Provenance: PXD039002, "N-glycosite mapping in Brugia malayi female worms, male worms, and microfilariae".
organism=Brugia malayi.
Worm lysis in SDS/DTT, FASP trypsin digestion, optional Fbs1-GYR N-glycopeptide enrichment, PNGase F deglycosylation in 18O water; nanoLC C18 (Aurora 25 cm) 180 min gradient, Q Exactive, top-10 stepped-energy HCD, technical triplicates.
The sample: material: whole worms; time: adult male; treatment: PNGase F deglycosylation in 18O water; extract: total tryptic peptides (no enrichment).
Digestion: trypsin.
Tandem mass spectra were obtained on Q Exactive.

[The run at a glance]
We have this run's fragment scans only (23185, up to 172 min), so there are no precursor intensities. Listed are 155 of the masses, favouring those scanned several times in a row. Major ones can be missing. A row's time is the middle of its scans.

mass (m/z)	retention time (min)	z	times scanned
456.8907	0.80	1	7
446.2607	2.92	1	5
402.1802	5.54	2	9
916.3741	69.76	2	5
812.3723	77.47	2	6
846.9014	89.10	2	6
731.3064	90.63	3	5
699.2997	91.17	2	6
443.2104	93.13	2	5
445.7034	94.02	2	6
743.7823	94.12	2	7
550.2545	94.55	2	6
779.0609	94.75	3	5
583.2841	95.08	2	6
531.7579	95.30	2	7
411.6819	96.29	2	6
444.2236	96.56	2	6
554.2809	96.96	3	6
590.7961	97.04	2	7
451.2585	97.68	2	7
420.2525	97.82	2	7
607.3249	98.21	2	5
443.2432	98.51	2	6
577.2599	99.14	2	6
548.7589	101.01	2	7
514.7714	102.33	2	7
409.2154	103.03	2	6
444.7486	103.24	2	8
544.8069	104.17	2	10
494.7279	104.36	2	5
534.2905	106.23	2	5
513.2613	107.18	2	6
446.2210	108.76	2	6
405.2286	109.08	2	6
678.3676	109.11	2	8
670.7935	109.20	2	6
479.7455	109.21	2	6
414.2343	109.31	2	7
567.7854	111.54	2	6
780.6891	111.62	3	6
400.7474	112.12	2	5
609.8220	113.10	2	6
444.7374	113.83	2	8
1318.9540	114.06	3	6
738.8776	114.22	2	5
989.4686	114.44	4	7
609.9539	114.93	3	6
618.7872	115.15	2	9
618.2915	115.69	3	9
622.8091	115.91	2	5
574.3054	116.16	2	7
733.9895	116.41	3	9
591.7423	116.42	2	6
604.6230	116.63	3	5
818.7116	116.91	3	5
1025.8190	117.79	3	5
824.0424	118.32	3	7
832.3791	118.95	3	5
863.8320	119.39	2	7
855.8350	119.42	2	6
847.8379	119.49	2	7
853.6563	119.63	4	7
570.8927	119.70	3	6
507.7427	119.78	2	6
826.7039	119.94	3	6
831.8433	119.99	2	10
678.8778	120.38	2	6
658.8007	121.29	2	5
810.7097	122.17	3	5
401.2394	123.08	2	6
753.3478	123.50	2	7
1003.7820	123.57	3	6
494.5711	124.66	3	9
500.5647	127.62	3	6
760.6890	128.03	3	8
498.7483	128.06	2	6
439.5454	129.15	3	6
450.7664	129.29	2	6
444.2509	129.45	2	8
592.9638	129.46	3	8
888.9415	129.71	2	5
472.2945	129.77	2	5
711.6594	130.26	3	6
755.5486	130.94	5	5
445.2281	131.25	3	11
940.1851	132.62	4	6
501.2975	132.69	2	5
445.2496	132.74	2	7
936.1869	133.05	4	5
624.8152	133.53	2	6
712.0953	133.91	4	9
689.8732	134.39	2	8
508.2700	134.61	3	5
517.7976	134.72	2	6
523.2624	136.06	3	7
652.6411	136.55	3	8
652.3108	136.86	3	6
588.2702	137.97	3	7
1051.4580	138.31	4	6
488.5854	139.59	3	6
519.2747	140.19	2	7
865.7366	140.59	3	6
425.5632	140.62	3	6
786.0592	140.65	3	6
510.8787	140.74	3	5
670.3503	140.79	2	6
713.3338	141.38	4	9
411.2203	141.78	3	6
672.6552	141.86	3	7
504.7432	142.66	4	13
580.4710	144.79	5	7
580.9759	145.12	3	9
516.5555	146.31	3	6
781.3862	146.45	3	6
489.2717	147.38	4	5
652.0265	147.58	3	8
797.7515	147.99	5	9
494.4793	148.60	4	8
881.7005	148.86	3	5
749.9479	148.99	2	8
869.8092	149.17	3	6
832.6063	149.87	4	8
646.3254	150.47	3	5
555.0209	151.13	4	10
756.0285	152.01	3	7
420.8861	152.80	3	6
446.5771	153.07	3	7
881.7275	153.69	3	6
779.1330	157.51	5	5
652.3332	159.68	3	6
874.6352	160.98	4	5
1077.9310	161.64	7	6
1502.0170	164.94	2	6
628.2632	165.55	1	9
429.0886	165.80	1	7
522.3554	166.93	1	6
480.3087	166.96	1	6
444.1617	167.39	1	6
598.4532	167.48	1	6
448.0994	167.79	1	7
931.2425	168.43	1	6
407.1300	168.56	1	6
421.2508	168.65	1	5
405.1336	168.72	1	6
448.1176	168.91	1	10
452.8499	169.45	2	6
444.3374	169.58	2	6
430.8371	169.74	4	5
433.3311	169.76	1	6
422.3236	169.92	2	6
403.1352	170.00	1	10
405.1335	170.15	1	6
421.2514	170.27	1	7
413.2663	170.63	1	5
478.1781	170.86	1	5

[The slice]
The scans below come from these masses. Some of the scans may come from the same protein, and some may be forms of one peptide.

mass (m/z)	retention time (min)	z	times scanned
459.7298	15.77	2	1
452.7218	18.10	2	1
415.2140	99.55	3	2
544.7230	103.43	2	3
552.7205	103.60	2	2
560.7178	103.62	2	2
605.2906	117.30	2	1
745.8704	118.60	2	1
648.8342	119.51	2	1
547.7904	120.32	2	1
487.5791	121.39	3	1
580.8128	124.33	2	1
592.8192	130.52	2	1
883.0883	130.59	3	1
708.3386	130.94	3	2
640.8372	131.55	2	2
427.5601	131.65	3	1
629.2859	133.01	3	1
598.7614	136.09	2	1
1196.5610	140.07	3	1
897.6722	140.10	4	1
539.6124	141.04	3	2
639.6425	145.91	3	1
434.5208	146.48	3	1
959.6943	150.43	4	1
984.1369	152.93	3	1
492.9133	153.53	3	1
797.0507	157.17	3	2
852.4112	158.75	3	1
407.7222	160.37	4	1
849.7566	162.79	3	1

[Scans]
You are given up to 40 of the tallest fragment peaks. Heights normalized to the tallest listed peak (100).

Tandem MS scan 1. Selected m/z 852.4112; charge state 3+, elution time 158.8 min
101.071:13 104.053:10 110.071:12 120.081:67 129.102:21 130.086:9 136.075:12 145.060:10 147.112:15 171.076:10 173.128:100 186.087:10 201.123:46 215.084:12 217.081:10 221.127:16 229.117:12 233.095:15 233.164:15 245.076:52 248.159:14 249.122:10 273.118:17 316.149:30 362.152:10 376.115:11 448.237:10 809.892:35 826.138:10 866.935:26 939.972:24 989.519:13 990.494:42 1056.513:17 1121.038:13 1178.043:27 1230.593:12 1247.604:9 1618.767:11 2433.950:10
Peptide call: SLDEMTFISGQVEEGLKNEAETK, probability 0.90
Protein: Bm2295 (Bm2295, A0A5K1VCQ8)
Matched peaks: {"101.07": "imm(Q)", "104.05": "imm(M)", "120.08": "imm(F)", "129.10": "y1-H2O", "130.09": "y1-NH3", "145.06": "int SG", "147.11": "y1", "173.13": "a2", "186.09": "int GQ", "201.12": "b2", "215.08": "int MT-H2O", "217.08": "int DE-CO", "221.13": "int TF-CO", "229.12": "int LD", "233.10": "int MT", "245.08": "int DE", "248.16": "y2", "249.12": "int TF", "273.12": "int SGQ", "316.15": "b3", "376.12": "int DEM", "448.24": "y4", "809.89": "y15(2+)", "939.97": "y17(2+)", "989.52": "y9", "990.49": "y18(2+)", "1178.04": "y21(2+)", "1230.59": "y11-NH3", "1247.60": "y11", "1618.77": "y15"}

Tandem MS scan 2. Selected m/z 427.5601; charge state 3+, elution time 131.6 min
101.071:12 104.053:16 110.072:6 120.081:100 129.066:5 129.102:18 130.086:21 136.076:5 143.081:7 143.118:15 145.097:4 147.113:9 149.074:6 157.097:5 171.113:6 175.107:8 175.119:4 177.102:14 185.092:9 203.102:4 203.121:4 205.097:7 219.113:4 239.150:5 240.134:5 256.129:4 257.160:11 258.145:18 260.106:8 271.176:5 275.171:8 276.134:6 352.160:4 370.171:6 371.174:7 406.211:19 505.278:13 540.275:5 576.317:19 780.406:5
Peptide call: TTAGGIGFAVMQK, probability 0.99
Protein: Calponin-homology (CH) domain-containing protein (Bma-cpn-3, A0A4E9FIT2)
Matched peaks: {"101.07": "imm(Q)", "104.05": "imm(M)", "120.08": "imm(F)", "129.07": "int AG", "129.10": "y1-H2O", "130.09": "y1-NH3", "143.12": "int GI-CO", "147.11": "y1", "171.11": "int GI", "175.11": "a2", "177.10": "int GF-CO", "185.09": "b2-H2O", "203.10": "b2", "205.10": "int GF", "219.11": "int FA", "256.13": "b3-H2O", "257.16": "y2-H2O", "258.15": "y2-NH3", "260.11": "int MQ", "275.17": "y2", "276.13": "int GFA", "370.17": "b5-H2O", "406.21": "y3", "505.28": "y4", "540.28": "b7-H2O", "576.32": "y5", "780.41": "y7"}

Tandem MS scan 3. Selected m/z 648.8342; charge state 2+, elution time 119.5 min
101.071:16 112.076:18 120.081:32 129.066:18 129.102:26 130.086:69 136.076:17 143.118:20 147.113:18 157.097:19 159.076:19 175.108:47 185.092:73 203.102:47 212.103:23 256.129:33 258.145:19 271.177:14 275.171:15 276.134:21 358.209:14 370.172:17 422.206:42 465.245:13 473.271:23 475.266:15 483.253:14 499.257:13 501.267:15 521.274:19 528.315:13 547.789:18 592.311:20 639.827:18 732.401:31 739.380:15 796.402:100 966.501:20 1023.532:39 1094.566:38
Against scan 2, this peptide measures about 16.00 Da heavier. Shared peaks include that scan's b2, y1 and y2. Shifted by that mass: scan 2's y3 to 422.21, y4 to 521.27, y5 to 592.31, y7 to 796.40.
Peptide call: TTAGGIGFAVM[+15.9949]QK, probability 0.99
Protein: Calponin-homology (CH) domain-containing protein (Bma-cpn-3, A0A4E9FIT2)
Matched peaks: {"101.07": "imm(Q)", "120.08": "imm(F)", "129.07": "int AG", "129.10": "y1-H2O", "130.09": "y1-NH3", "147.11": "y1", "175.11": "a2", "185.09": "b2-H2O", "203.10": "b2", "256.13": "b3-H2O", "258.15": "y2-NH3", "275.17": "y2", "276.13": "int GFA", "358.21": "y3-CH4SO", "370.17": "b5-H2O", "422.21": "y3", "473.27": "a6", "483.25": "b6-H2O", "501.27": "b6", "521.27": "y4", "528.32": "y5-CH4SO", "547.79": "y11(2+)", "592.31": "y5", "639.83": "precursor-H2O(2+)", "732.40": "y7-CH4SO", "739.38": "y6", "796.40": "y7", "966.50": "y9", "1023.53": "y10", "1094.57": "y11"}

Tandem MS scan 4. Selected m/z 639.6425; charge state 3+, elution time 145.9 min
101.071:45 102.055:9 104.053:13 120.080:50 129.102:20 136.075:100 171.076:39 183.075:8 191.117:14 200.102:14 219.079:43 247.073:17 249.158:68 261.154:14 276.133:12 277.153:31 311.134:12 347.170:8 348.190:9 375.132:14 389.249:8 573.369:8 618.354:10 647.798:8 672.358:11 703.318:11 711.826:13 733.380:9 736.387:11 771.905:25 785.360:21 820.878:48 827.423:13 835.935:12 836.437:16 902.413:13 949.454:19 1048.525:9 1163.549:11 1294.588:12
Peptide call: LYAFQMDVTDDESVRK, probability 0.99
Protein: Bm4431 (Bma-dhs-2.5, A0A0H5S4H6)
Matched peaks: {"101.07": "imm(Q)", "102.06": "imm(E)", "104.05": "imm(M)", "120.08": "imm(F)", "129.10": "y1-H2O", "136.08": "imm(Y)", "219.08": "int MD-CO", "247.07": "int MD", "249.16": "a2", "276.13": "int FQ", "277.15": "b2", "347.17": "int AFQ", "348.19": "b3", "375.13": "int QMD", "618.35": "y5", "647.80": "y11(2+)", "703.32": "y12-NH3(2+)", "711.83": "y12(2+)", "733.38": "y6", "785.36": "y13(2+)", "820.88": "y14(2+)", "902.41": "y15(2+)", "949.45": "y8", "1048.53": "y9", "1163.55": "y10", "1294.59": "y11"}

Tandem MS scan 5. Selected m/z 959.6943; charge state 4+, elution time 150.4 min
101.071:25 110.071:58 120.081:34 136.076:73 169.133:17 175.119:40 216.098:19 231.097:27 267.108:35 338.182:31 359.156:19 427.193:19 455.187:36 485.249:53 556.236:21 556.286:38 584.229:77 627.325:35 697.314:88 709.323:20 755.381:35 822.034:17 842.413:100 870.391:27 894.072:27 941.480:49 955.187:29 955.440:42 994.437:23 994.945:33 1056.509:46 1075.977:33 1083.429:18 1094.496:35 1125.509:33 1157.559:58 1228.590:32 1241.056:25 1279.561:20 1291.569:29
Peptide call: TSEHEIPC[+57.0215]EPVPQRDPDYVTEQATDVSQAAFYR, probability 0.99
Protein: BMA-MAOC-1 (bma-maoc-1, A0A0J9XM38)
Matched peaks: {"101.07": "imm(Q)", "110.07": "imm(H)", "120.08": "imm(F)", "136.08": "imm(Y)", "175.12": "y1", "216.10": "int SQ", "231.10": "int TE", "267.11": "int EH", "338.18": "y2", "359.16": "int TEQ", "427.19": "a4", "455.19": "b4", "485.25": "y3", "556.24": "a5", "556.29": "y4", "584.23": "b5", "627.33": "y5", "697.31": "b6", "709.32": "int PQRDPD", "755.38": "y6", "842.41": "y7", "941.48": "y8", "955.19": "precursor-H2O(4+)", "955.44": "precursor-NH3(4+)", "994.44": "b17(2+)", "994.95": "b17(2+)+i", "1056.51": "y9", "1075.98": "b18(2+)", "1083.43": "b9", "1125.51": "b19(2+)", "1157.56": "y10", "1228.59": "y11", "1279.56": "b11"}

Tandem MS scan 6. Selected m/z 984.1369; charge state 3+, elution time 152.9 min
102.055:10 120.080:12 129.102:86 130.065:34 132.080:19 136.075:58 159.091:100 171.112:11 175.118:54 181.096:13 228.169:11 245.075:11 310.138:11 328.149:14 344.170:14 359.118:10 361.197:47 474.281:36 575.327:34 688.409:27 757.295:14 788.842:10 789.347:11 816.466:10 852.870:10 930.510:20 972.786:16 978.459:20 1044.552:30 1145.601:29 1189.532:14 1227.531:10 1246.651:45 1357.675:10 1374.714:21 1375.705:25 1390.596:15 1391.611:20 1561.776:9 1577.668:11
Peptide call: VKPTEAGGEDENYWQTTNNQLTLWR, probability 0.98
Protein: Gelsolin-like domain-containing protein (Bma-gsnl-1, A0A4E9EWZ6)
Matched peaks: {"102.06": "imm(E)", "136.08": "imm(Y)", "159.09": "imm(W)", "175.12": "y1", "228.17": "b2", "245.08": "int ED", "310.14": "int PTE-H2O", "328.15": "int PTE", "344.17": "y2-NH3", "359.12": "int DEN", "361.20": "y2", "474.28": "y3", "575.33": "y4", "688.41": "y5", "788.84": "b14(2+)", "789.35": "b14(2+)+i", "816.47": "y6", "852.87": "b15(2+)", "930.51": "y7", "978.46": "precursor-NH3(3+)", "1044.55": "y8", "1145.60": "y9", "1189.53": "y20-H2O(2+)", "1227.53": "b12", "1246.65": "y10", "1357.68": "y11-NH3", "1374.71": "y11", "1390.60": "b13", "1391.61": "b13+i"}

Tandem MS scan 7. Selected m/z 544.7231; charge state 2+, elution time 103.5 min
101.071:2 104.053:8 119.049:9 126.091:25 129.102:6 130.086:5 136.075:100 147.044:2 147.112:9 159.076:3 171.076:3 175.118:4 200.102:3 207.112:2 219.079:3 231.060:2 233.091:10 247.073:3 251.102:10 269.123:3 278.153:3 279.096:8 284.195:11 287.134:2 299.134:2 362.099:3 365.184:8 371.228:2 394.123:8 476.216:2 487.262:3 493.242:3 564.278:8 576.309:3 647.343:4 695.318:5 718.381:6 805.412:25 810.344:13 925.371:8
Peptide call: YDDMAQSMK, probability 0.99
Protein: 14-3-3-like protein 2, putative (Bm4259, A0A1P6C0L3)
Matched peaks: {"101.07": "imm(Q)", "104.05": "imm(M)", "129.10": "y1-H2O", "130.09": "y1-NH3", "136.08": "imm(Y)", "147.11": "y1", "200.10": "int AQ", "219.08": "int SM", "231.06": "int DD", "247.07": "int DM", "251.10": "a2", "269.12": "int AQS-H2O", "278.15": "y2", "279.10": "b2", "287.13": "int AQS", "362.10": "int DDM", "365.18": "y3", "394.12": "b3", "476.22": "y4-NH3", "493.24": "y4", "564.28": "y5", "695.32": "y6", "810.34": "y7", "925.37": "y8"}

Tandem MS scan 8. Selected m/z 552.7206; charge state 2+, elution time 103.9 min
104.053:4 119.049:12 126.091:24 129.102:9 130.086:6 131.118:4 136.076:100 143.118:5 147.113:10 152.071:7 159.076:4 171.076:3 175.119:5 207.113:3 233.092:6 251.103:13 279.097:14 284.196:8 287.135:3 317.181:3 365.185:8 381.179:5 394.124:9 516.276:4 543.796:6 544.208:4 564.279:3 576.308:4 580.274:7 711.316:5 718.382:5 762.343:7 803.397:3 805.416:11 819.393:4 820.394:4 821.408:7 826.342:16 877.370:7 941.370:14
Relative to scan 7, this peptide measures about 15.99 Da heavier. Shared peaks include scan 7's b2, b3 and y1. Shifted by that mass: scan 7's y3 to 381.18, y5 to 580.27, y6 to 711.32, y7 to 826.34, y8 to 941.37.
Peptide call: YDDMAQSM[+15.9949]K, probability 0.60; alternatively YDDM[+15.9949]AQSMK, probability 0.35
Protein: 14-3-3-like protein 2, putative (Bm4259, A0A1P6C0L3)
Matched peaks, assuming the first: {"104.05": "imm(M)", "129.10": "y1-H2O", "130.09": "y1-NH3", "136.08": "imm(Y)", "147.11": "y1", "251.10": "a2", "279.10": "b2", "287.14": "int AQS", "317.18": "y3-CH4SO", "381.18": "y3", "394.12": "b3", "516.28": "y5-CH4SO", "544.21": "precursor-NH3(2+)", "580.27": "y5", "711.32": "y6", "762.34": "y7-CH4SO", "826.34": "y7", "877.37": "y8-CH4SO", "941.37": "y8"}

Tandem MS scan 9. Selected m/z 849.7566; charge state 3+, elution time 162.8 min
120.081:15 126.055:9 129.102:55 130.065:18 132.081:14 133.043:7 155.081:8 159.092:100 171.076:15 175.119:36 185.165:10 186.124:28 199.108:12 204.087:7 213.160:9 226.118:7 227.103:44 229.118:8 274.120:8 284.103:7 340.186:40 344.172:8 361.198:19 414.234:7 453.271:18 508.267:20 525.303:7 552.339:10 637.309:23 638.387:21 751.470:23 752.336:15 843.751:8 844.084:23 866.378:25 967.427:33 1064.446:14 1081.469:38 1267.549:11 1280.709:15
Peptide call: IGKPEIIVLDSDWNTNDEFWR, probability 0.99
Protein: Gelsolin-like domain-containing protein (Bma-gsnl-1, A0A4E9EWZ6)
Matched peaks: {"120.08": "imm(F)", "159.09": "imm(W)", "175.12": "y1", "185.17": "int IV-CO", "186.12": "int GK", "199.11": "int PE-CO", "213.16": "int IV", "227.10": "int PE", "229.12": "int LD", "340.19": "int PEI", "344.17": "y2-NH3", "361.20": "y2", "453.27": "int PEII", "508.27": "y3", "525.30": "b5", "552.34": "int PEIIV", "637.31": "y4", "638.39": "b6", "751.47": "b7", "752.34": "y5", "843.75": "precursor-H2O(3+)", "844.08": "precursor-NH3(3+)", "866.38": "y6", "967.43": "y7", "1064.45": "y8-NH3", "1081.47": "y8", "1267.55": "y9", "1280.71": "b12"}

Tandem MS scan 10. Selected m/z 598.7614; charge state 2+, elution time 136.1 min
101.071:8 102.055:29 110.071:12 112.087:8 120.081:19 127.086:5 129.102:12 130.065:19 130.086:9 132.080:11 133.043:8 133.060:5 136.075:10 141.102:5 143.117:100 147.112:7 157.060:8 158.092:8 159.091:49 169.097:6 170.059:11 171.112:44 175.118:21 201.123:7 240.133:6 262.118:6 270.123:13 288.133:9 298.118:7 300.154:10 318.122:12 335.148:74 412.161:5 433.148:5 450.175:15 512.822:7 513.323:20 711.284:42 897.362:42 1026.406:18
Peptide call: GLEWNFDC[+57.0215]R, probability 0.99
Protein: Acetyl-coenzyme A synthetase (Bma-acs-19, A0A1P6BVP6)
Matched peaks: {"102.06": "imm(E)", "112.09": "imm(R-NH3)", "120.08": "imm(F)", "133.04": "imm(C(cam))", "143.12": "a2", "158.09": "y1-NH3", "159.09": "imm(W)", "171.11": "b2", "175.12": "y1", "262.12": "int NF", "300.15": "b3", "318.12": "y2-NH3", "335.15": "y2", "433.15": "y3-NH3", "450.18": "y3", "711.28": "y5", "897.36": "y6", "1026.41": "y7"}

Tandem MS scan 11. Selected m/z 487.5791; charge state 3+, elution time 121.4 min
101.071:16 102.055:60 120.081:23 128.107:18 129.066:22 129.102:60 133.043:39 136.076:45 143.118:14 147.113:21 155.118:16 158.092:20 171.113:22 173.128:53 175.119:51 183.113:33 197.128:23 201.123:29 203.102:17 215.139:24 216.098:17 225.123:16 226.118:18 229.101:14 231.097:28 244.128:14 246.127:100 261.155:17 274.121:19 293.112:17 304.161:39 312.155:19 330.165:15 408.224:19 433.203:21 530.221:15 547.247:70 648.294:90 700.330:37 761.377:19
Peptide call: VTELGAELTNEER, probability 0.99
Protein: 14-3-3-like protein 2, putative (Bm4259, A0A1P6C0L3)
Matched peaks: {"102.06": "imm(E)", "158.09": "y1-NH3", "173.13": "a2", "175.12": "y1", "183.11": "b2-H2O", "201.12": "b2", "304.16": "y2", "312.16": "b3-H2O", "330.17": "b3", "433.20": "y3", "530.22": "y4-NH3", "547.25": "y4", "648.29": "y5", "761.38": "y6"}

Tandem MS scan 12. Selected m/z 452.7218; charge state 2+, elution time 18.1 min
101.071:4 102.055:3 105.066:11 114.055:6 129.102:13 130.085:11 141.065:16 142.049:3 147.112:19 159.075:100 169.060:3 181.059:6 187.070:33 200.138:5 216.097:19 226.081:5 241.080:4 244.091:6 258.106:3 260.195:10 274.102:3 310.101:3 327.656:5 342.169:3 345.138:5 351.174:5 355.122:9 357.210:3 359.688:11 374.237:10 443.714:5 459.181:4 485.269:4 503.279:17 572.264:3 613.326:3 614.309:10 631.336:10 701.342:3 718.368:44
Peptide call: DASQENLK, probability 0.99
Protein: Bm4431 (Bma-dhs-2.5, A0A0H5S4H6)
Matched peaks: {"101.07": "imm(Q)", "102.06": "imm(E)", "129.10": "y1-H2O", "130.09": "y1-NH3", "147.11": "y1", "159.08": "a2", "169.06": "b2-H2O", "187.07": "b2", "216.10": "int SQ", "226.08": "int EN-H2O", "244.09": "int EN", "258.11": "int QE", "260.20": "y2", "274.10": "b3", "345.14": "int SQE", "351.17": "y6-NH3(2+)", "357.21": "y3-NH3", "359.69": "y6(2+)", "374.24": "y3", "443.71": "precursor-H2O(2+)", "459.18": "int SQEN", "485.27": "y4-H2O", "503.28": "y4", "613.33": "y5-H2O", "614.31": "y5-NH3", "631.34": "y5", "701.34": "y6-NH3", "718.37": "y6"}

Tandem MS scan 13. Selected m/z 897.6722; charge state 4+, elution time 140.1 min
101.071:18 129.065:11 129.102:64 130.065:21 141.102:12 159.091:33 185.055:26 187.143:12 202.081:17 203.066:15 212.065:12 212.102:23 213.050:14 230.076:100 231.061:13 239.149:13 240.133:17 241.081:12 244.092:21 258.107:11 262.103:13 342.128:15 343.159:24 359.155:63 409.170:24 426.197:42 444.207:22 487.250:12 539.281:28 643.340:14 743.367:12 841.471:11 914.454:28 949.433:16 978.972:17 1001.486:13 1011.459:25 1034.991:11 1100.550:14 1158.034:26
Peptide call: DNLTLWTSDAGVDDQEGNEQTVVVKEEQKPNE, probability 0.90
Protein: 14-3-3-like protein 2, putative (Bm4259, A0A1P6C0L3)
Matched peaks: {"101.07": "imm(Q)", "129.07": "int AG", "159.09": "imm(W)", "185.06": "int SD-H2O", "202.08": "a2", "203.07": "int SD", "212.07": "b2-H2O", "212.10": "int PN", "213.05": "b2-NH3", "230.08": "b2", "231.06": "int DD", "244.09": "y2-H2O", "258.11": "int QE", "262.10": "y2", "342.13": "y3-NH3", "343.16": "b3", "359.16": "y3", "426.20": "b4-H2O", "444.21": "b4", "487.25": "y4", "539.28": "b5-H2O", "743.37": "b6", "914.45": "y16(2+)", "978.97": "y17(2+)", "1001.49": "y8", "1100.55": "y9", "1158.03": "y20(2+)"}

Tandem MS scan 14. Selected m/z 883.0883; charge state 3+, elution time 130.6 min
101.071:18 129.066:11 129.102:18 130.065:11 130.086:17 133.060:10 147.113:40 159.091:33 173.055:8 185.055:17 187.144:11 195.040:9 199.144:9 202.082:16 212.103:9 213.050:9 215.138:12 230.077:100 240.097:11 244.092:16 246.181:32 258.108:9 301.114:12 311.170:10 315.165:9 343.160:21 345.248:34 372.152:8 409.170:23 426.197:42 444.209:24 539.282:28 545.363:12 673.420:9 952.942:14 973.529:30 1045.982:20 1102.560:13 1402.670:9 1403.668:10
Peptide call: DNLTLWTSDAGAGDQEGNEQTVVVK, probability 0.99
Protein: a variant or close relative of 14-3-3-like protein 2, putative (Bm4259, A0A1P6C0L3)
Matched peaks: {"101.07": "imm(Q)", "129.07": "int AG", "129.10": "y1-H2O", "130.09": "y1-NH3", "147.11": "y1", "159.09": "imm(W)", "173.06": "int GD", "187.14": "int LT-CO", "199.14": "int VV", "202.08": "a2", "213.05": "b2-NH3", "215.14": "int LT", "230.08": "b2", "240.10": "int QE-H2O", "244.09": "int DQ", "246.18": "y2", "258.11": "int QE", "301.11": "int GDQ", "315.17": "a3", "343.16": "b3", "345.25": "y3", "372.15": "int NEQ", "426.20": "b4-H2O", "444.21": "b4", "539.28": "b5-H2O", "545.36": "y5", "673.42": "y6", "952.94": "y19(2+)", "973.53": "y9", "1045.98": "y20(2+)", "1402.67": "y13", "1403.67": "y13+i"}

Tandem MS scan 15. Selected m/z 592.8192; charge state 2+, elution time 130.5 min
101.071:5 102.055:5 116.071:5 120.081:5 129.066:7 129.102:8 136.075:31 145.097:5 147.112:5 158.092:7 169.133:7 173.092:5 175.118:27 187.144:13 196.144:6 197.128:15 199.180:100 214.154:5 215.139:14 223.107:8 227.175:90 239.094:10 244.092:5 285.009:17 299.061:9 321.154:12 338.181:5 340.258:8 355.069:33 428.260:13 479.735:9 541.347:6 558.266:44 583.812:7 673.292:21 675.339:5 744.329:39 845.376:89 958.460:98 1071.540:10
Peptide call: ILITADGYYR, probability 0.99
Protein: Acetyl-coenzyme A synthetase (Bma-acs-19, A0A1P6BVP6)
Matched peaks: {"136.08": "imm(Y)", "145.10": "int TA-CO", "158.09": "y1-NH3", "173.09": "int TA", "175.12": "y1", "187.14": "int IT-CO", "197.13": "int IT-H2O", "199.18": "a2", "215.14": "int IT", "227.18": "b2", "244.09": "int ADG", "321.15": "y2-NH3", "338.18": "y2", "340.26": "b3", "479.74": "y8(2+)", "558.27": "y4", "583.81": "precursor-H2O(2+)", "673.29": "y5", "744.33": "y6", "845.38": "y7", "958.46": "y8", "1071.54": "y9"}

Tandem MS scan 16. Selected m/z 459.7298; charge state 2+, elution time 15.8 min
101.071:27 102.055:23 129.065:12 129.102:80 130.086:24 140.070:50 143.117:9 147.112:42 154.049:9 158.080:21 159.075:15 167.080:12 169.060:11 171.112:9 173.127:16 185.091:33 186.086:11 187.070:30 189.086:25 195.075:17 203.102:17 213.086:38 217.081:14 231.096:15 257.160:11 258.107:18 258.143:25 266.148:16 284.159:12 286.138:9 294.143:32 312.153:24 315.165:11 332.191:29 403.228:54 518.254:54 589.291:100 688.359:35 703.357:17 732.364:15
Peptide call: ETVADAGQK, probability 0.99
Protein: a variant or close relative of 14-3-3-like protein 2, putative (Bm4259, A0A1P6C0L3)
Matched peaks: {"101.07": "imm(Q)", "102.06": "a1", "129.07": "int AG", "129.10": "y1-H2O", "130.09": "y1-NH3", "143.12": "int VA-CO", "147.11": "y1", "159.08": "int AD-CO", "171.11": "int VA", "186.09": "int GQ", "187.07": "int AD", "203.10": "a2", "213.09": "b2-H2O", "231.10": "b2", "257.16": "y2-H2O", "258.11": "int ADA", "258.14": "y2-NH3", "286.14": "int VAD", "312.15": "b3-H2O", "315.17": "y3-NH3", "332.19": "y3", "403.23": "y4", "518.25": "y5", "589.29": "y6", "688.36": "y7"}

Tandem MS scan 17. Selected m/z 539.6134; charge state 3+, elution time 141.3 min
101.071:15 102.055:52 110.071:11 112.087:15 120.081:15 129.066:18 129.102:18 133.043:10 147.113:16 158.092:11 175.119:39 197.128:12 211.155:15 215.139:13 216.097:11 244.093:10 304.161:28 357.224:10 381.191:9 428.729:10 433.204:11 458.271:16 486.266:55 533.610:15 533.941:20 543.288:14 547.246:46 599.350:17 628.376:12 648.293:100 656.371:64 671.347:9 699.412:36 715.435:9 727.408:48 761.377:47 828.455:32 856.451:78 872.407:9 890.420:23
Relative to scan 11, the neutral mass is about 156.10 Da heavier. The peaks in common include that scan's y1, y2, y3, y4, y5 and y6. Shifted by that mass: that scan's b2 to 357.22 (b3 here), b3 to 486.27 (b4 here).
Peptide call: RVTELGAELTNEER, probability 0.99
Protein: 14-3-3-like protein 2, putative (Bm4259, A0A1P6C0L3)
Matched peaks: {"101.07": "int GA-CO", "102.06": "imm(E)", "112.09": "imm(R-NH3)", "120.08": "b2-NH3(2+)", "129.07": "int GA", "158.09": "y1-NH3", "175.12": "y1", "197.13": "int LT-H2O", "215.14": "int LT", "216.10": "int TN", "244.09": "int NE", "304.16": "y2", "357.22": "b3", "381.19": "y6(2+)", "428.73": "b8(2+)", "433.20": "y3", "458.27": "a4", "486.27": "b4", "533.61": "precursor-H2O(3+)", "533.94": "precursor-NH3(3+)", "547.25": "y4", "599.35": "b5", "628.38": "a6", "648.29": "y5", "656.37": "b6", "699.41": "a7", "727.41": "b7", "761.38": "y6", "828.46": "a8", "856.45": "b8", "872.41": "y7-H2O", "890.42": "y7"}

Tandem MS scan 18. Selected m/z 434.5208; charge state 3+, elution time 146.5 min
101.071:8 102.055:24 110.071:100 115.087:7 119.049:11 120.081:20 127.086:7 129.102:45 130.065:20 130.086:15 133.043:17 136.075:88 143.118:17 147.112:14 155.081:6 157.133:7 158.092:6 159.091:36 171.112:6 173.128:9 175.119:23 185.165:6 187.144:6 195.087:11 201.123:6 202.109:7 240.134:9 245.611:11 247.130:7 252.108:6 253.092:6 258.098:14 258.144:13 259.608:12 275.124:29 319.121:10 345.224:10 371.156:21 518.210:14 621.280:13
Peptide call: HHNEYC[+57.0215]WQK, probability 0.99
Protein: Cytochrome c oxidase subunit 4 (bma-cox-4, A0A0J9XP44)
Matched peaks: {"101.07": "imm(Q)", "102.06": "imm(E)", "110.07": "imm(H)", "129.10": "y1-H2O", "130.09": "y1-NH3", "133.04": "imm(C(cam))", "136.08": "imm(Y)", "147.11": "y1", "159.09": "imm(W)", "195.09": "b3(2+)", "247.13": "a2", "252.11": "int HN", "258.14": "y2-NH3", "259.61": "b4(2+)", "275.12": "b2", "371.16": "b3-H2O", "518.21": "b4", "621.28": "y4"}

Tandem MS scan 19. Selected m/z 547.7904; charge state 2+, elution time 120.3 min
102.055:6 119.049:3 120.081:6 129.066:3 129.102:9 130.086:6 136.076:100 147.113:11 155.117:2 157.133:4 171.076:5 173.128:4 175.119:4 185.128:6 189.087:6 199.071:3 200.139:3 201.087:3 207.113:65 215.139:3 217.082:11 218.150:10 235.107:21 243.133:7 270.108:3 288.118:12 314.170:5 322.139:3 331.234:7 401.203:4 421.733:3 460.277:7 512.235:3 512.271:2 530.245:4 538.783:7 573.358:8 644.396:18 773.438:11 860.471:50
Peptide call: AYSEALEIAK, probability 0.99
Protein: 14-3-3-like protein 2, putative (Bm4259, A0A1P6C0L3)
Matched peaks: {"102.06": "imm(E)", "129.10": "y1-H2O", "130.09": "y1-NH3", "136.08": "imm(Y)", "147.11": "y1", "157.13": "int AL-CO", "185.13": "int AL", "189.09": "int SE-CO", "199.07": "int SE-H2O", "200.14": "y2-H2O", "201.09": "int EA", "207.11": "a2", "215.14": "int LE-CO", "217.08": "int SE", "218.15": "y2", "235.11": "b2", "243.13": "int LE", "270.11": "int SEA-H2O", "288.12": "int SEA", "314.17": "int EAL", "322.14": "b3", "331.23": "y3", "401.20": "int SEAL", "421.73": "y8-H2O(2+)", "460.28": "y4", "512.27": "y9(2+)", "538.78": "precursor-H2O(2+)", "573.36": "y5", "644.40": "y6", "773.44": "y7", "860.47": "y8"}

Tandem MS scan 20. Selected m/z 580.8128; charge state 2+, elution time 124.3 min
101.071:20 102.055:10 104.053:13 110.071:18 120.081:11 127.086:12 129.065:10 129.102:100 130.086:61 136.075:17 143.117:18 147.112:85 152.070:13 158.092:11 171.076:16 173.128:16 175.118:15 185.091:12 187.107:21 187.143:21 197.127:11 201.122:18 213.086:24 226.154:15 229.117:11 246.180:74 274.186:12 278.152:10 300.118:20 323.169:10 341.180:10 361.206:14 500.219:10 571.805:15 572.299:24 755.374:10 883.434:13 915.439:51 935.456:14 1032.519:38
Peptide call: KPDSTASIDVK, probability 0.99
Protein: Acetyl-coenzyme A synthetase (Bma-acs-19, A0A1P6BVP6)
Matched peaks: {"129.10": "y1-H2O", "130.09": "y1-NH3", "147.11": "y1", "173.13": "int SI-CO", "185.09": "int PD-CO", "201.12": "int SI", "213.09": "int PD", "226.15": "b2", "229.12": "int ID", "246.18": "y2", "300.12": "int PDS", "323.17": "b3-H2O", "341.18": "b3", "361.21": "y3", "571.81": "precursor-H2O(2+)", "572.30": "precursor-NH3(2+)", "915.44": "b9", "935.46": "y9", "1032.52": "y10"}

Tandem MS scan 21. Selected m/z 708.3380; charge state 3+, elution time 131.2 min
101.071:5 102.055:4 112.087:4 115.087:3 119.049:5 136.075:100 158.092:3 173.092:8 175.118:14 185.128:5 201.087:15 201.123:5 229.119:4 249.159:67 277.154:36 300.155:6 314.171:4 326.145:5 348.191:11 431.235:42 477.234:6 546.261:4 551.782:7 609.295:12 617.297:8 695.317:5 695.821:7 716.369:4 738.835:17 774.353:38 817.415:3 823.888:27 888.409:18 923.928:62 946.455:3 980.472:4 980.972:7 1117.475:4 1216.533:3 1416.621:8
Peptide call: YLAEVASGDDRETVADAGQR, probability 0.99
Protein: a variant or close relative of 14-3-3-like protein 2, putative (Bm4259, A0A1P6C0L3)
Matched peaks: {"101.07": "imm(Q)", "102.06": "imm(E)", "112.09": "imm(R-NH3)", "136.08": "imm(Y)", "158.09": "y1-NH3", "173.09": "int AE-CO", "175.12": "y1", "185.13": "int LA", "201.09": "int AE", "201.12": "int TV", "229.12": "int EV", "249.16": "a2", "277.15": "b2", "300.16": "int AEV", "314.17": "int LAE", "348.19": "b3", "431.24": "y4", "477.23": "b4", "546.26": "y5", "551.78": "y10(2+)", "609.30": "y11(2+)", "617.30": "y6", "695.32": "y13(2+)", "695.82": "y13(2+)+i", "716.37": "y7", "738.84": "y14(2+)", "774.35": "y15(2+)", "817.42": "y8", "823.89": "y16(2+)", "888.41": "y17(2+)", "923.93": "y18(2+)", "946.46": "y9", "980.47": "y19(2+)", "980.97": "y19(2+)+i"}

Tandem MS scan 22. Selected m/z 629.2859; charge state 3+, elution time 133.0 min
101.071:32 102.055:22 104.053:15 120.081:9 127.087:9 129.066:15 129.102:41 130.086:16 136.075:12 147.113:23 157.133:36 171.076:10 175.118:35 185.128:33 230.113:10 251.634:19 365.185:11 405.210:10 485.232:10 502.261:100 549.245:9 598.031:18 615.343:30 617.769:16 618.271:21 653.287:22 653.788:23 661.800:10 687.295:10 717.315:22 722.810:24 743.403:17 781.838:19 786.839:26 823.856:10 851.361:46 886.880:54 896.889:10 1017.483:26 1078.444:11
Peptide call: LAEQAERYDDMAQSMK, probability 0.99
Protein: 14-3-3-like protein 2, putative (Bm4259, A0A1P6C0L3)
Matched peaks: {"101.07": "imm(Q)", "102.06": "imm(E)", "104.05": "imm(M)", "129.10": "y1-H2O", "130.09": "y1-NH3", "136.08": "imm(Y)", "147.11": "y1", "157.13": "a2", "185.13": "b2", "365.19": "y3", "687.30": "y11(2+)", "722.81": "y12(2+)", "786.84": "y13(2+)", "851.36": "y14(2+)", "886.88": "y15(2+)"}

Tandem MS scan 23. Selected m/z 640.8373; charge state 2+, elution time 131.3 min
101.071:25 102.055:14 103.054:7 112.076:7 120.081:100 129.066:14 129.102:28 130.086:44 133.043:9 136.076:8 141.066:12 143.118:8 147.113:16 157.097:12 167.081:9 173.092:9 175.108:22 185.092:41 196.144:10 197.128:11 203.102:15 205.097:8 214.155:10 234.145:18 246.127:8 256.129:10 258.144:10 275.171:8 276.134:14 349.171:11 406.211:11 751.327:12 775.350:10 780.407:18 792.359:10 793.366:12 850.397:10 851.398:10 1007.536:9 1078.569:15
The same neutral mass as scan 2, at another charge and at about the same time. Recurring here: scan 2's b2, y1, y2, y3 and y7.
Peptide call: TTAGGIGFAVMQK, probability 0.99
Protein: Calponin-homology (CH) domain-containing protein (Bma-cpn-3, A0A4E9FIT2)
Matched peaks: {"101.07": "imm(Q)", "120.08": "imm(F)", "129.07": "int AG", "129.10": "y1-H2O", "130.09": "y1-NH3", "147.11": "y1", "173.09": "int TA", "175.11": "a2", "185.09": "b2-H2O", "203.10": "b2", "205.10": "int GF", "256.13": "b3-H2O", "258.14": "y2-NH3", "275.17": "y2", "276.13": "int GFA", "406.21": "y3", "780.41": "y7", "1007.54": "y10", "1078.57": "y11"}

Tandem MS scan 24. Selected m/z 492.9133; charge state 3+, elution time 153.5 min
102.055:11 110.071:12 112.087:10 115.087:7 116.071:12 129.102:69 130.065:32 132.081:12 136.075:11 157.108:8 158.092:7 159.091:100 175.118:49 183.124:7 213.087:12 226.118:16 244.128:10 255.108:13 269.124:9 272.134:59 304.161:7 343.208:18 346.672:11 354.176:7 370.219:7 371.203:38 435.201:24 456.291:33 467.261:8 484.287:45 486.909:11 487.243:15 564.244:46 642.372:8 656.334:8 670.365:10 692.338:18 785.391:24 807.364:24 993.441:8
Peptide call: RDVIWDKEMER, probability 0.99
Protein: Acetyl-coenzyme A synthetase (Bma-acs-19, A0A1P6BVP6)
Matched peaks: {"102.06": "imm(E)", "112.09": "imm(R-NH3)", "157.11": "y1-H2O", "158.09": "y1-NH3", "159.09": "imm(W)", "175.12": "y1", "244.13": "int DK", "255.11": "b2-NH3", "272.13": "b2", "304.16": "y2", "343.21": "a3", "346.67": "y5(2+)", "354.18": "b3-NH3", "371.20": "b3", "435.20": "y3", "456.29": "a4", "467.26": "b4-NH3", "484.29": "b4", "486.91": "precursor-H2O(3+)", "487.24": "precursor-H2O(3+)+i", "564.24": "y4", "642.37": "a5", "670.37": "b5", "692.34": "y5", "785.39": "b6", "807.36": "y6", "993.44": "y7"}

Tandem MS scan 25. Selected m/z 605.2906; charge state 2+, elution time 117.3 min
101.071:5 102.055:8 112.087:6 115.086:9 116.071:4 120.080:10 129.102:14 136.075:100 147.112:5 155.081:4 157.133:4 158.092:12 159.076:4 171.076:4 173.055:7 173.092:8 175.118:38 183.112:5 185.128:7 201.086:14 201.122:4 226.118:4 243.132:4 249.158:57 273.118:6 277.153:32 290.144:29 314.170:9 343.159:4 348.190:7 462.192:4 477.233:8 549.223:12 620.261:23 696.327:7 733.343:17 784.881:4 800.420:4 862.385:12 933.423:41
Peptide call: YLAEIASGDDR, probability 0.99
Protein: a variant or close relative of 14-3-3-like protein 2, putative (Bm4259, A0A1P6C0L3)
Matched peaks: {"102.06": "imm(E)", "112.09": "imm(R-NH3)", "136.08": "imm(Y)", "157.13": "int LA-CO", "158.09": "y1-NH3", "159.08": "int AS", "173.06": "int GD", "173.09": "int AE-CO", "175.12": "y1", "185.13": "int LA", "201.09": "int AE", "243.13": "int EI", "249.16": "a2", "273.12": "y2-NH3", "277.15": "b2", "290.14": "y2", "314.17": "int LAE", "348.19": "b3", "462.19": "y4", "477.23": "b4", "549.22": "y5", "620.26": "y6", "733.34": "y7", "862.39": "y8", "933.42": "y9"}

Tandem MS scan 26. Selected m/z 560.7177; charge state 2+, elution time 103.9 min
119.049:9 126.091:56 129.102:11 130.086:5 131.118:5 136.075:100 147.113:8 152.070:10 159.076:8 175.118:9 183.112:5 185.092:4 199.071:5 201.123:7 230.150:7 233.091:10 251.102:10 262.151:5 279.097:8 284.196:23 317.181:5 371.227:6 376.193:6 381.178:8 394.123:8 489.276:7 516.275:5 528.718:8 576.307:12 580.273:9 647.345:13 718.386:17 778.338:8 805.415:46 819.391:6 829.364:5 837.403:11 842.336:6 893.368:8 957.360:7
Compared with scan 7, this peptide measures about 31.99 Da heavier. The peaks in common include scan 7's b2, b3 and y1. Shifted by that mass: scan 7's y7 to 842.34, y8 to 957.36.
Peptide call: YDDM[+15.9949]AQSM[+15.9949]K, probability 0.99
Protein: 14-3-3-like protein 2, putative (Bm4259, A0A1P6C0L3)
Matched peaks: {"129.10": "y1-H2O", "130.09": "y1-NH3", "136.08": "imm(Y)", "147.11": "y1", "230.15": "y2-CH4SO", "251.10": "a2", "279.10": "b2", "317.18": "y3-CH4SO", "381.18": "y3", "394.12": "b3", "516.28": "y5-CH4SO", "528.72": "precursor-CH4SO(2+)", "580.27": "y5", "778.34": "y7-CH4SO", "842.34": "y7", "893.37": "y8-CH4SO", "957.36": "y8"}

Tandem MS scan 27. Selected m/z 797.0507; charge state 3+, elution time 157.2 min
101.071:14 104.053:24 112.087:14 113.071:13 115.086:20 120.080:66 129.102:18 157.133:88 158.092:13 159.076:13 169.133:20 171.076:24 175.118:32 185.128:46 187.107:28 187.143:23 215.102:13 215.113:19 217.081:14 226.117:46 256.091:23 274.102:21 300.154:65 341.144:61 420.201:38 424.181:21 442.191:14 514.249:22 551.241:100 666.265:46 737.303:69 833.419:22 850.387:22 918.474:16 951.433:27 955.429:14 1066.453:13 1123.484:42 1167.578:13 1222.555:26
Peptide call: ALDVDPQDTLVVGDTLADMGMGR, probability 0.99
Protein: Bm4099 (Bm4099, A0A0K0JD72)
Matched peaks: {"101.07": "imm(Q)", "104.05": "imm(M)", "112.09": "imm(R-NH3)", "157.13": "a2", "158.09": "y1-NH3", "175.12": "y1", "185.13": "b2", "187.11": "int DV-CO", "215.10": "int DV", "215.11": "y2-NH3", "217.08": "int DT", "226.12": "int PQ", "256.09": "int GDT-H2O", "274.10": "int GDT", "300.15": "b3", "341.14": "int DPQ", "420.20": "y4", "442.19": "int PQDT", "514.25": "b5", "551.24": "y5", "666.27": "y6", "737.30": "y7", "850.39": "y8", "951.43": "y9", "955.43": "b9", "1066.45": "y10", "1123.48": "y11", "1167.58": "b11", "1222.56": "y12"}

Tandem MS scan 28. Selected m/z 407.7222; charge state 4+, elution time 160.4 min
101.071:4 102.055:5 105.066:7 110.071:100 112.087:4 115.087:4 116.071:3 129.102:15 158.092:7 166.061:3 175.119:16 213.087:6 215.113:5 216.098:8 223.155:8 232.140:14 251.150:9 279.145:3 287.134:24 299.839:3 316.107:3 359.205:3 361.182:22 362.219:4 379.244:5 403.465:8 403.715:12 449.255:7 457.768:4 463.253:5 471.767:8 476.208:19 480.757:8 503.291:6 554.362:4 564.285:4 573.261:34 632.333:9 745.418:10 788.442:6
Peptide call: KLHINQAHLPDEGR, probability 0.99
Protein: Ig-like domain-containing protein (A0A8L7T293)
Matched peaks: {"101.07": "imm(Q)", "102.06": "imm(E)", "110.07": "imm(H)", "112.09": "imm(R-NH3)", "158.09": "y1-NH3", "175.12": "y1", "213.09": "int PD", "215.11": "y2-NH3", "223.16": "int LH-CO", "232.14": "y2", "251.15": "int LH", "287.13": "y5(2+)", "359.21": "b6-NH3(2+)", "361.18": "y3", "362.22": "b3-NH3", "379.24": "b3", "403.47": "precursor-NH3(4+)", "403.72": "precursor-NH3(4+)+i", "463.25": "b8-NH3(2+)", "471.77": "b8(2+)", "476.21": "y4", "573.26": "y5", "788.44": "b7-NH3"}
Further peaks fit a co-eluting peptide: LKAQLLSQLEEAKR, 4+, precursor 407.49. Ions: y4 503.29, b5 554.36, y5 632.33, y6 745.42

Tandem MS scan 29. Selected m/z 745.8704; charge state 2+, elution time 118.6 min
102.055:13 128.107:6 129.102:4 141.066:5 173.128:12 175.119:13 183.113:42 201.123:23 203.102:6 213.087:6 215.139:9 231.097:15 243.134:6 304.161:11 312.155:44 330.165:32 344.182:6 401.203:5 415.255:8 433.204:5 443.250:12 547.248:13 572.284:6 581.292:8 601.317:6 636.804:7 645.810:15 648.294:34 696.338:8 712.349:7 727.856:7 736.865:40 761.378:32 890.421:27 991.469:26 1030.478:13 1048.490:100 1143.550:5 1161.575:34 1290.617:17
Peptide call: VTELGTELTNEER, probability 0.99
Protein: a variant or close relative of 14-3-3-like protein 2, putative (Bm4259, A0A1P6C0L3)
Matched peaks: {"102.06": "imm(E)", "173.13": "a2", "175.12": "y1", "183.11": "b2-H2O", "201.12": "b2", "203.10": "int TE-CO", "213.09": "int TE-H2O", "215.14": "int LT", "231.10": "int TE", "243.13": "int EL", "304.16": "y2", "312.16": "b3-H2O", "330.17": "b3", "344.18": "int TEL", "401.20": "int TELG", "415.26": "a4", "433.20": "y3", "443.25": "b4", "547.25": "y4", "572.28": "y10-H2O(2+)", "581.29": "y10(2+)", "601.32": "b6", "636.80": "y11-H2O(2+)", "645.81": "y11(2+)", "648.29": "y5", "696.34": "y12(2+)", "712.35": "b7-H2O", "736.87": "precursor-H2O(2+)", "761.38": "y6", "890.42": "y7", "991.47": "y8", "1030.48": "y9-H2O", "1048.49": "y9", "1161.58": "y10", "1290.62": "y11"}

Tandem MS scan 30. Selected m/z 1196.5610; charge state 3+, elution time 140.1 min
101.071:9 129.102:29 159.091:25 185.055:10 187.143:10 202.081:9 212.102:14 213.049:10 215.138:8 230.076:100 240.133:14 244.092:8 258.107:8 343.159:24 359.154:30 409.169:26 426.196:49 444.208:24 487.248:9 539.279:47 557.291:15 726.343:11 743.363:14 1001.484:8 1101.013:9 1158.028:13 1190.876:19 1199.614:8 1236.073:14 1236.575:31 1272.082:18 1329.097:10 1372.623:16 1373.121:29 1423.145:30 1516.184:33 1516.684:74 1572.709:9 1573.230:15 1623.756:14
Same neutral mass as scan 13, at another charge and at about the same time. The peaks in common include that scan's b2, b3, b4, b6, y3, y4, y8 and y20(2+).
Peptide call: DNLTLWTSDAGVDDQEGNEQTVVVKEEQKPNE, probability 0.90
Protein: 14-3-3-like protein 2, putative (Bm4259, A0A1P6C0L3)
Matched peaks: {"101.07": "imm(Q)", "159.09": "imm(W)", "187.14": "int LT-CO", "202.08": "a2", "212.10": "int PN", "213.05": "b2-NH3", "215.14": "int LT", "230.08": "b2", "244.09": "y2-H2O", "258.11": "int QE", "343.16": "b3", "359.15": "y3", "426.20": "b4-H2O", "444.21": "b4", "487.25": "y4", "539.28": "b5-H2O", "557.29": "b5", "726.34": "b6-NH3", "743.36": "b6", "1001.48": "y8", "1158.03": "y20(2+)", "1190.88": "precursor-NH3(3+)", "1199.61": "y10", "1236.07": "y22(2+)", "1236.58": "y22(2+)+i", "1329.10": "y24(2+)", "1372.62": "y25(2+)", "1373.12": "y25(2+)+i", "1423.15": "y26(2+)", "1516.18": "y27(2+)", "1516.68": "y27(2+)+i"}

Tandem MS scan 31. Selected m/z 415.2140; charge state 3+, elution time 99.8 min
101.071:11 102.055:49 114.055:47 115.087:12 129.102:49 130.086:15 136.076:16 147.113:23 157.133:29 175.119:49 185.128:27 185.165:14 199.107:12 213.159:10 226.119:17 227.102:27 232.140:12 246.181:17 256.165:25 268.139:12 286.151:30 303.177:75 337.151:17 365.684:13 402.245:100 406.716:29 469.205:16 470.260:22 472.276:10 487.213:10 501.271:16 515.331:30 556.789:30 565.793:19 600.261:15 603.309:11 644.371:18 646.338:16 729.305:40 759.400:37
Peptide call: [+42.0106]-AENKDELVQR, probability 0.99
Protein: 14-3-3-like protein 2, putative (Bm4259, A0A1P6C0L3)
Matched peaks: {"101.07": "imm(Q)", "102.06": "imm(E)", "114.06": "b1", "175.12": "y1", "185.17": "int LV-CO", "213.16": "int LV", "286.15": "y2-NH3", "303.18": "y2", "402.25": "y3", "470.26": "int ELVQ", "487.21": "int ENKD", "501.27": "y8(2+)", "515.33": "y4", "556.79": "y9-H2O(2+)", "565.79": "y9(2+)", "600.26": "b5", "644.37": "y5", "729.31": "b6", "759.40": "y6"}

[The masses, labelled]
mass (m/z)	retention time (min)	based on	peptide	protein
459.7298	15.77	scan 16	ETVADAGQK	a variant or close relative of 14-3-3-like protein 2, putative (A0A1P6C0L3)
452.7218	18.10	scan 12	DASQENLK	Bma-dhs-2.5
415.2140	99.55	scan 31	[+42.0106]-AENKDELVQR	14-3-3-like protein 2, putative (A0A1P6C0L3)
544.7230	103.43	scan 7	YDDMAQSMK	14-3-3-like protein 2, putative (A0A1P6C0L3)
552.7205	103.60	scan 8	YDDMAQSM[+15.9949]K (site uncertain)	14-3-3-like protein 2, putative (A0A1P6C0L3)
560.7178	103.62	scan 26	YDDM[+15.9949]AQSM[+15.9949]K	14-3-3-like protein 2, putative (A0A1P6C0L3)
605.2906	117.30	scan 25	YLAEIASGDDR	a variant or close relative of 14-3-3-like protein 2, putative (A0A1P6C0L3)
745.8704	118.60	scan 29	VTELGTELTNEER	a variant or close relative of 14-3-3-like protein 2, putative (A0A1P6C0L3)
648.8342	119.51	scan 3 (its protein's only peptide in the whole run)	TTAGGIGFAVM[+15.9949]QK	Bma-cpn-3 (rests on one peptide)
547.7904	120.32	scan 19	AYSEALEIAK	14-3-3-like protein 2, putative (A0A1P6C0L3)
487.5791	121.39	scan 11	VTELGAELTNEER	14-3-3-like protein 2, putative (A0A1P6C0L3)
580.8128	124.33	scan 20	KPDSTASIDVK	Bma-acs-19
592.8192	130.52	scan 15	ILITADGYYR	Bma-acs-19
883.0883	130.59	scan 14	DNLTLWTSDAGAGDQEGNEQTVVVK	a variant or close relative of 14-3-3-like protein 2, putative (A0A1P6C0L3)
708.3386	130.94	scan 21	YLAEVASGDDRETVADAGQR	a variant or close relative of 14-3-3-like protein 2, putative (A0A1P6C0L3)
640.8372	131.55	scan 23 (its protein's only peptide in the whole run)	TTAGGIGFAVMQK	Bma-cpn-3 (rests on one peptide)
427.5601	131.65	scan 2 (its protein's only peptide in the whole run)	TTAGGIGFAVMQK	Bma-cpn-3 (rests on one peptide)
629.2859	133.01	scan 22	LAEQAERYDDMAQSMK	14-3-3-like protein 2, putative (A0A1P6C0L3)
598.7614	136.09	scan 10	GLEWNFDC[+57.0215]R	Bma-acs-19
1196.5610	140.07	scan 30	DNLTLWTSDAGVDDQEGNEQTVVVKEEQKPNE	14-3-3-like protein 2, putative (A0A1P6C0L3)
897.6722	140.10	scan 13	DNLTLWTSDAGVDDQEGNEQTVVVKEEQKPNE	14-3-3-like protein 2, putative (A0A1P6C0L3)
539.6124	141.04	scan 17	RVTELGAELTNEER	14-3-3-like protein 2, putative (A0A1P6C0L3)
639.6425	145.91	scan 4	LYAFQMDVTDDESVRK	Bma-dhs-2.5
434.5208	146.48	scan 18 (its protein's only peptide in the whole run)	HHNEYC[+57.0215]WQK	bma-cox-4 (rests on one peptide)
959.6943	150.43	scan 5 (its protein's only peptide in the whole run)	TSEHEIPC[+57.0215]EPVPQRDPDYVTEQATDVSQAAFYR	bma-maoc-1 (rests on one peptide)
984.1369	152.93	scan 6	VKPTEAGGEDENYWQTTNNQLTLWR	Bma-gsnl-1
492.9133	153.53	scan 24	RDVIWDKEMER	Bma-acs-19
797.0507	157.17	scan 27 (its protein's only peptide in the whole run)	ALDVDPQDTLVVGDTLADMGMGR	Bm4099 (A0A0K0JD72) (rests on one peptide)
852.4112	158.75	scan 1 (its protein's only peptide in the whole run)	SLDEMTFISGQVEEGLKNEAETK	Bm2295 (A0A5K1VCQ8) (rests on one peptide)
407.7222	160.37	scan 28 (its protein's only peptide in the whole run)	KLHINQAHLPDEGR	Ig-like domain-containing protein (A0A8L7T293) (rests on one peptide)
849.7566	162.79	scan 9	IGKPEIIVLDSDWNTNDEFWR	Bma-gsnl-1

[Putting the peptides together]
- Scans 4 and 12: 2 peptides of Bm4431 (Bma-dhs-2.5, A0A0H5S4H6). These scans cover residues 84-99 and 335-342 of its 346 residues.
- Scans 6 and 9: 2 peptides of Gelsolin-like domain-containing protein (Bma-gsnl-1, A0A4E9EWZ6). These scans cover residues 194-214 and 222-246 of its 461 residues.
- Scans 7, 8, 11, 13, 14, 16, 17, 19, 21, 22, 25, 26, 29, 30 and 31: 12 peptides of 14-3-3-like protein 2, putative (Bm4259, A0A1P6C0L3) or of its close relatives.
- Scans 10, 15, 20 and 24: 4 peptides of Acetyl-coenzyme A synthetase (Bma-acs-19, A0A1P6BVP6). These scans cover residues 72-80, 202-211, 250-260 and 265-275 of its 686 residues.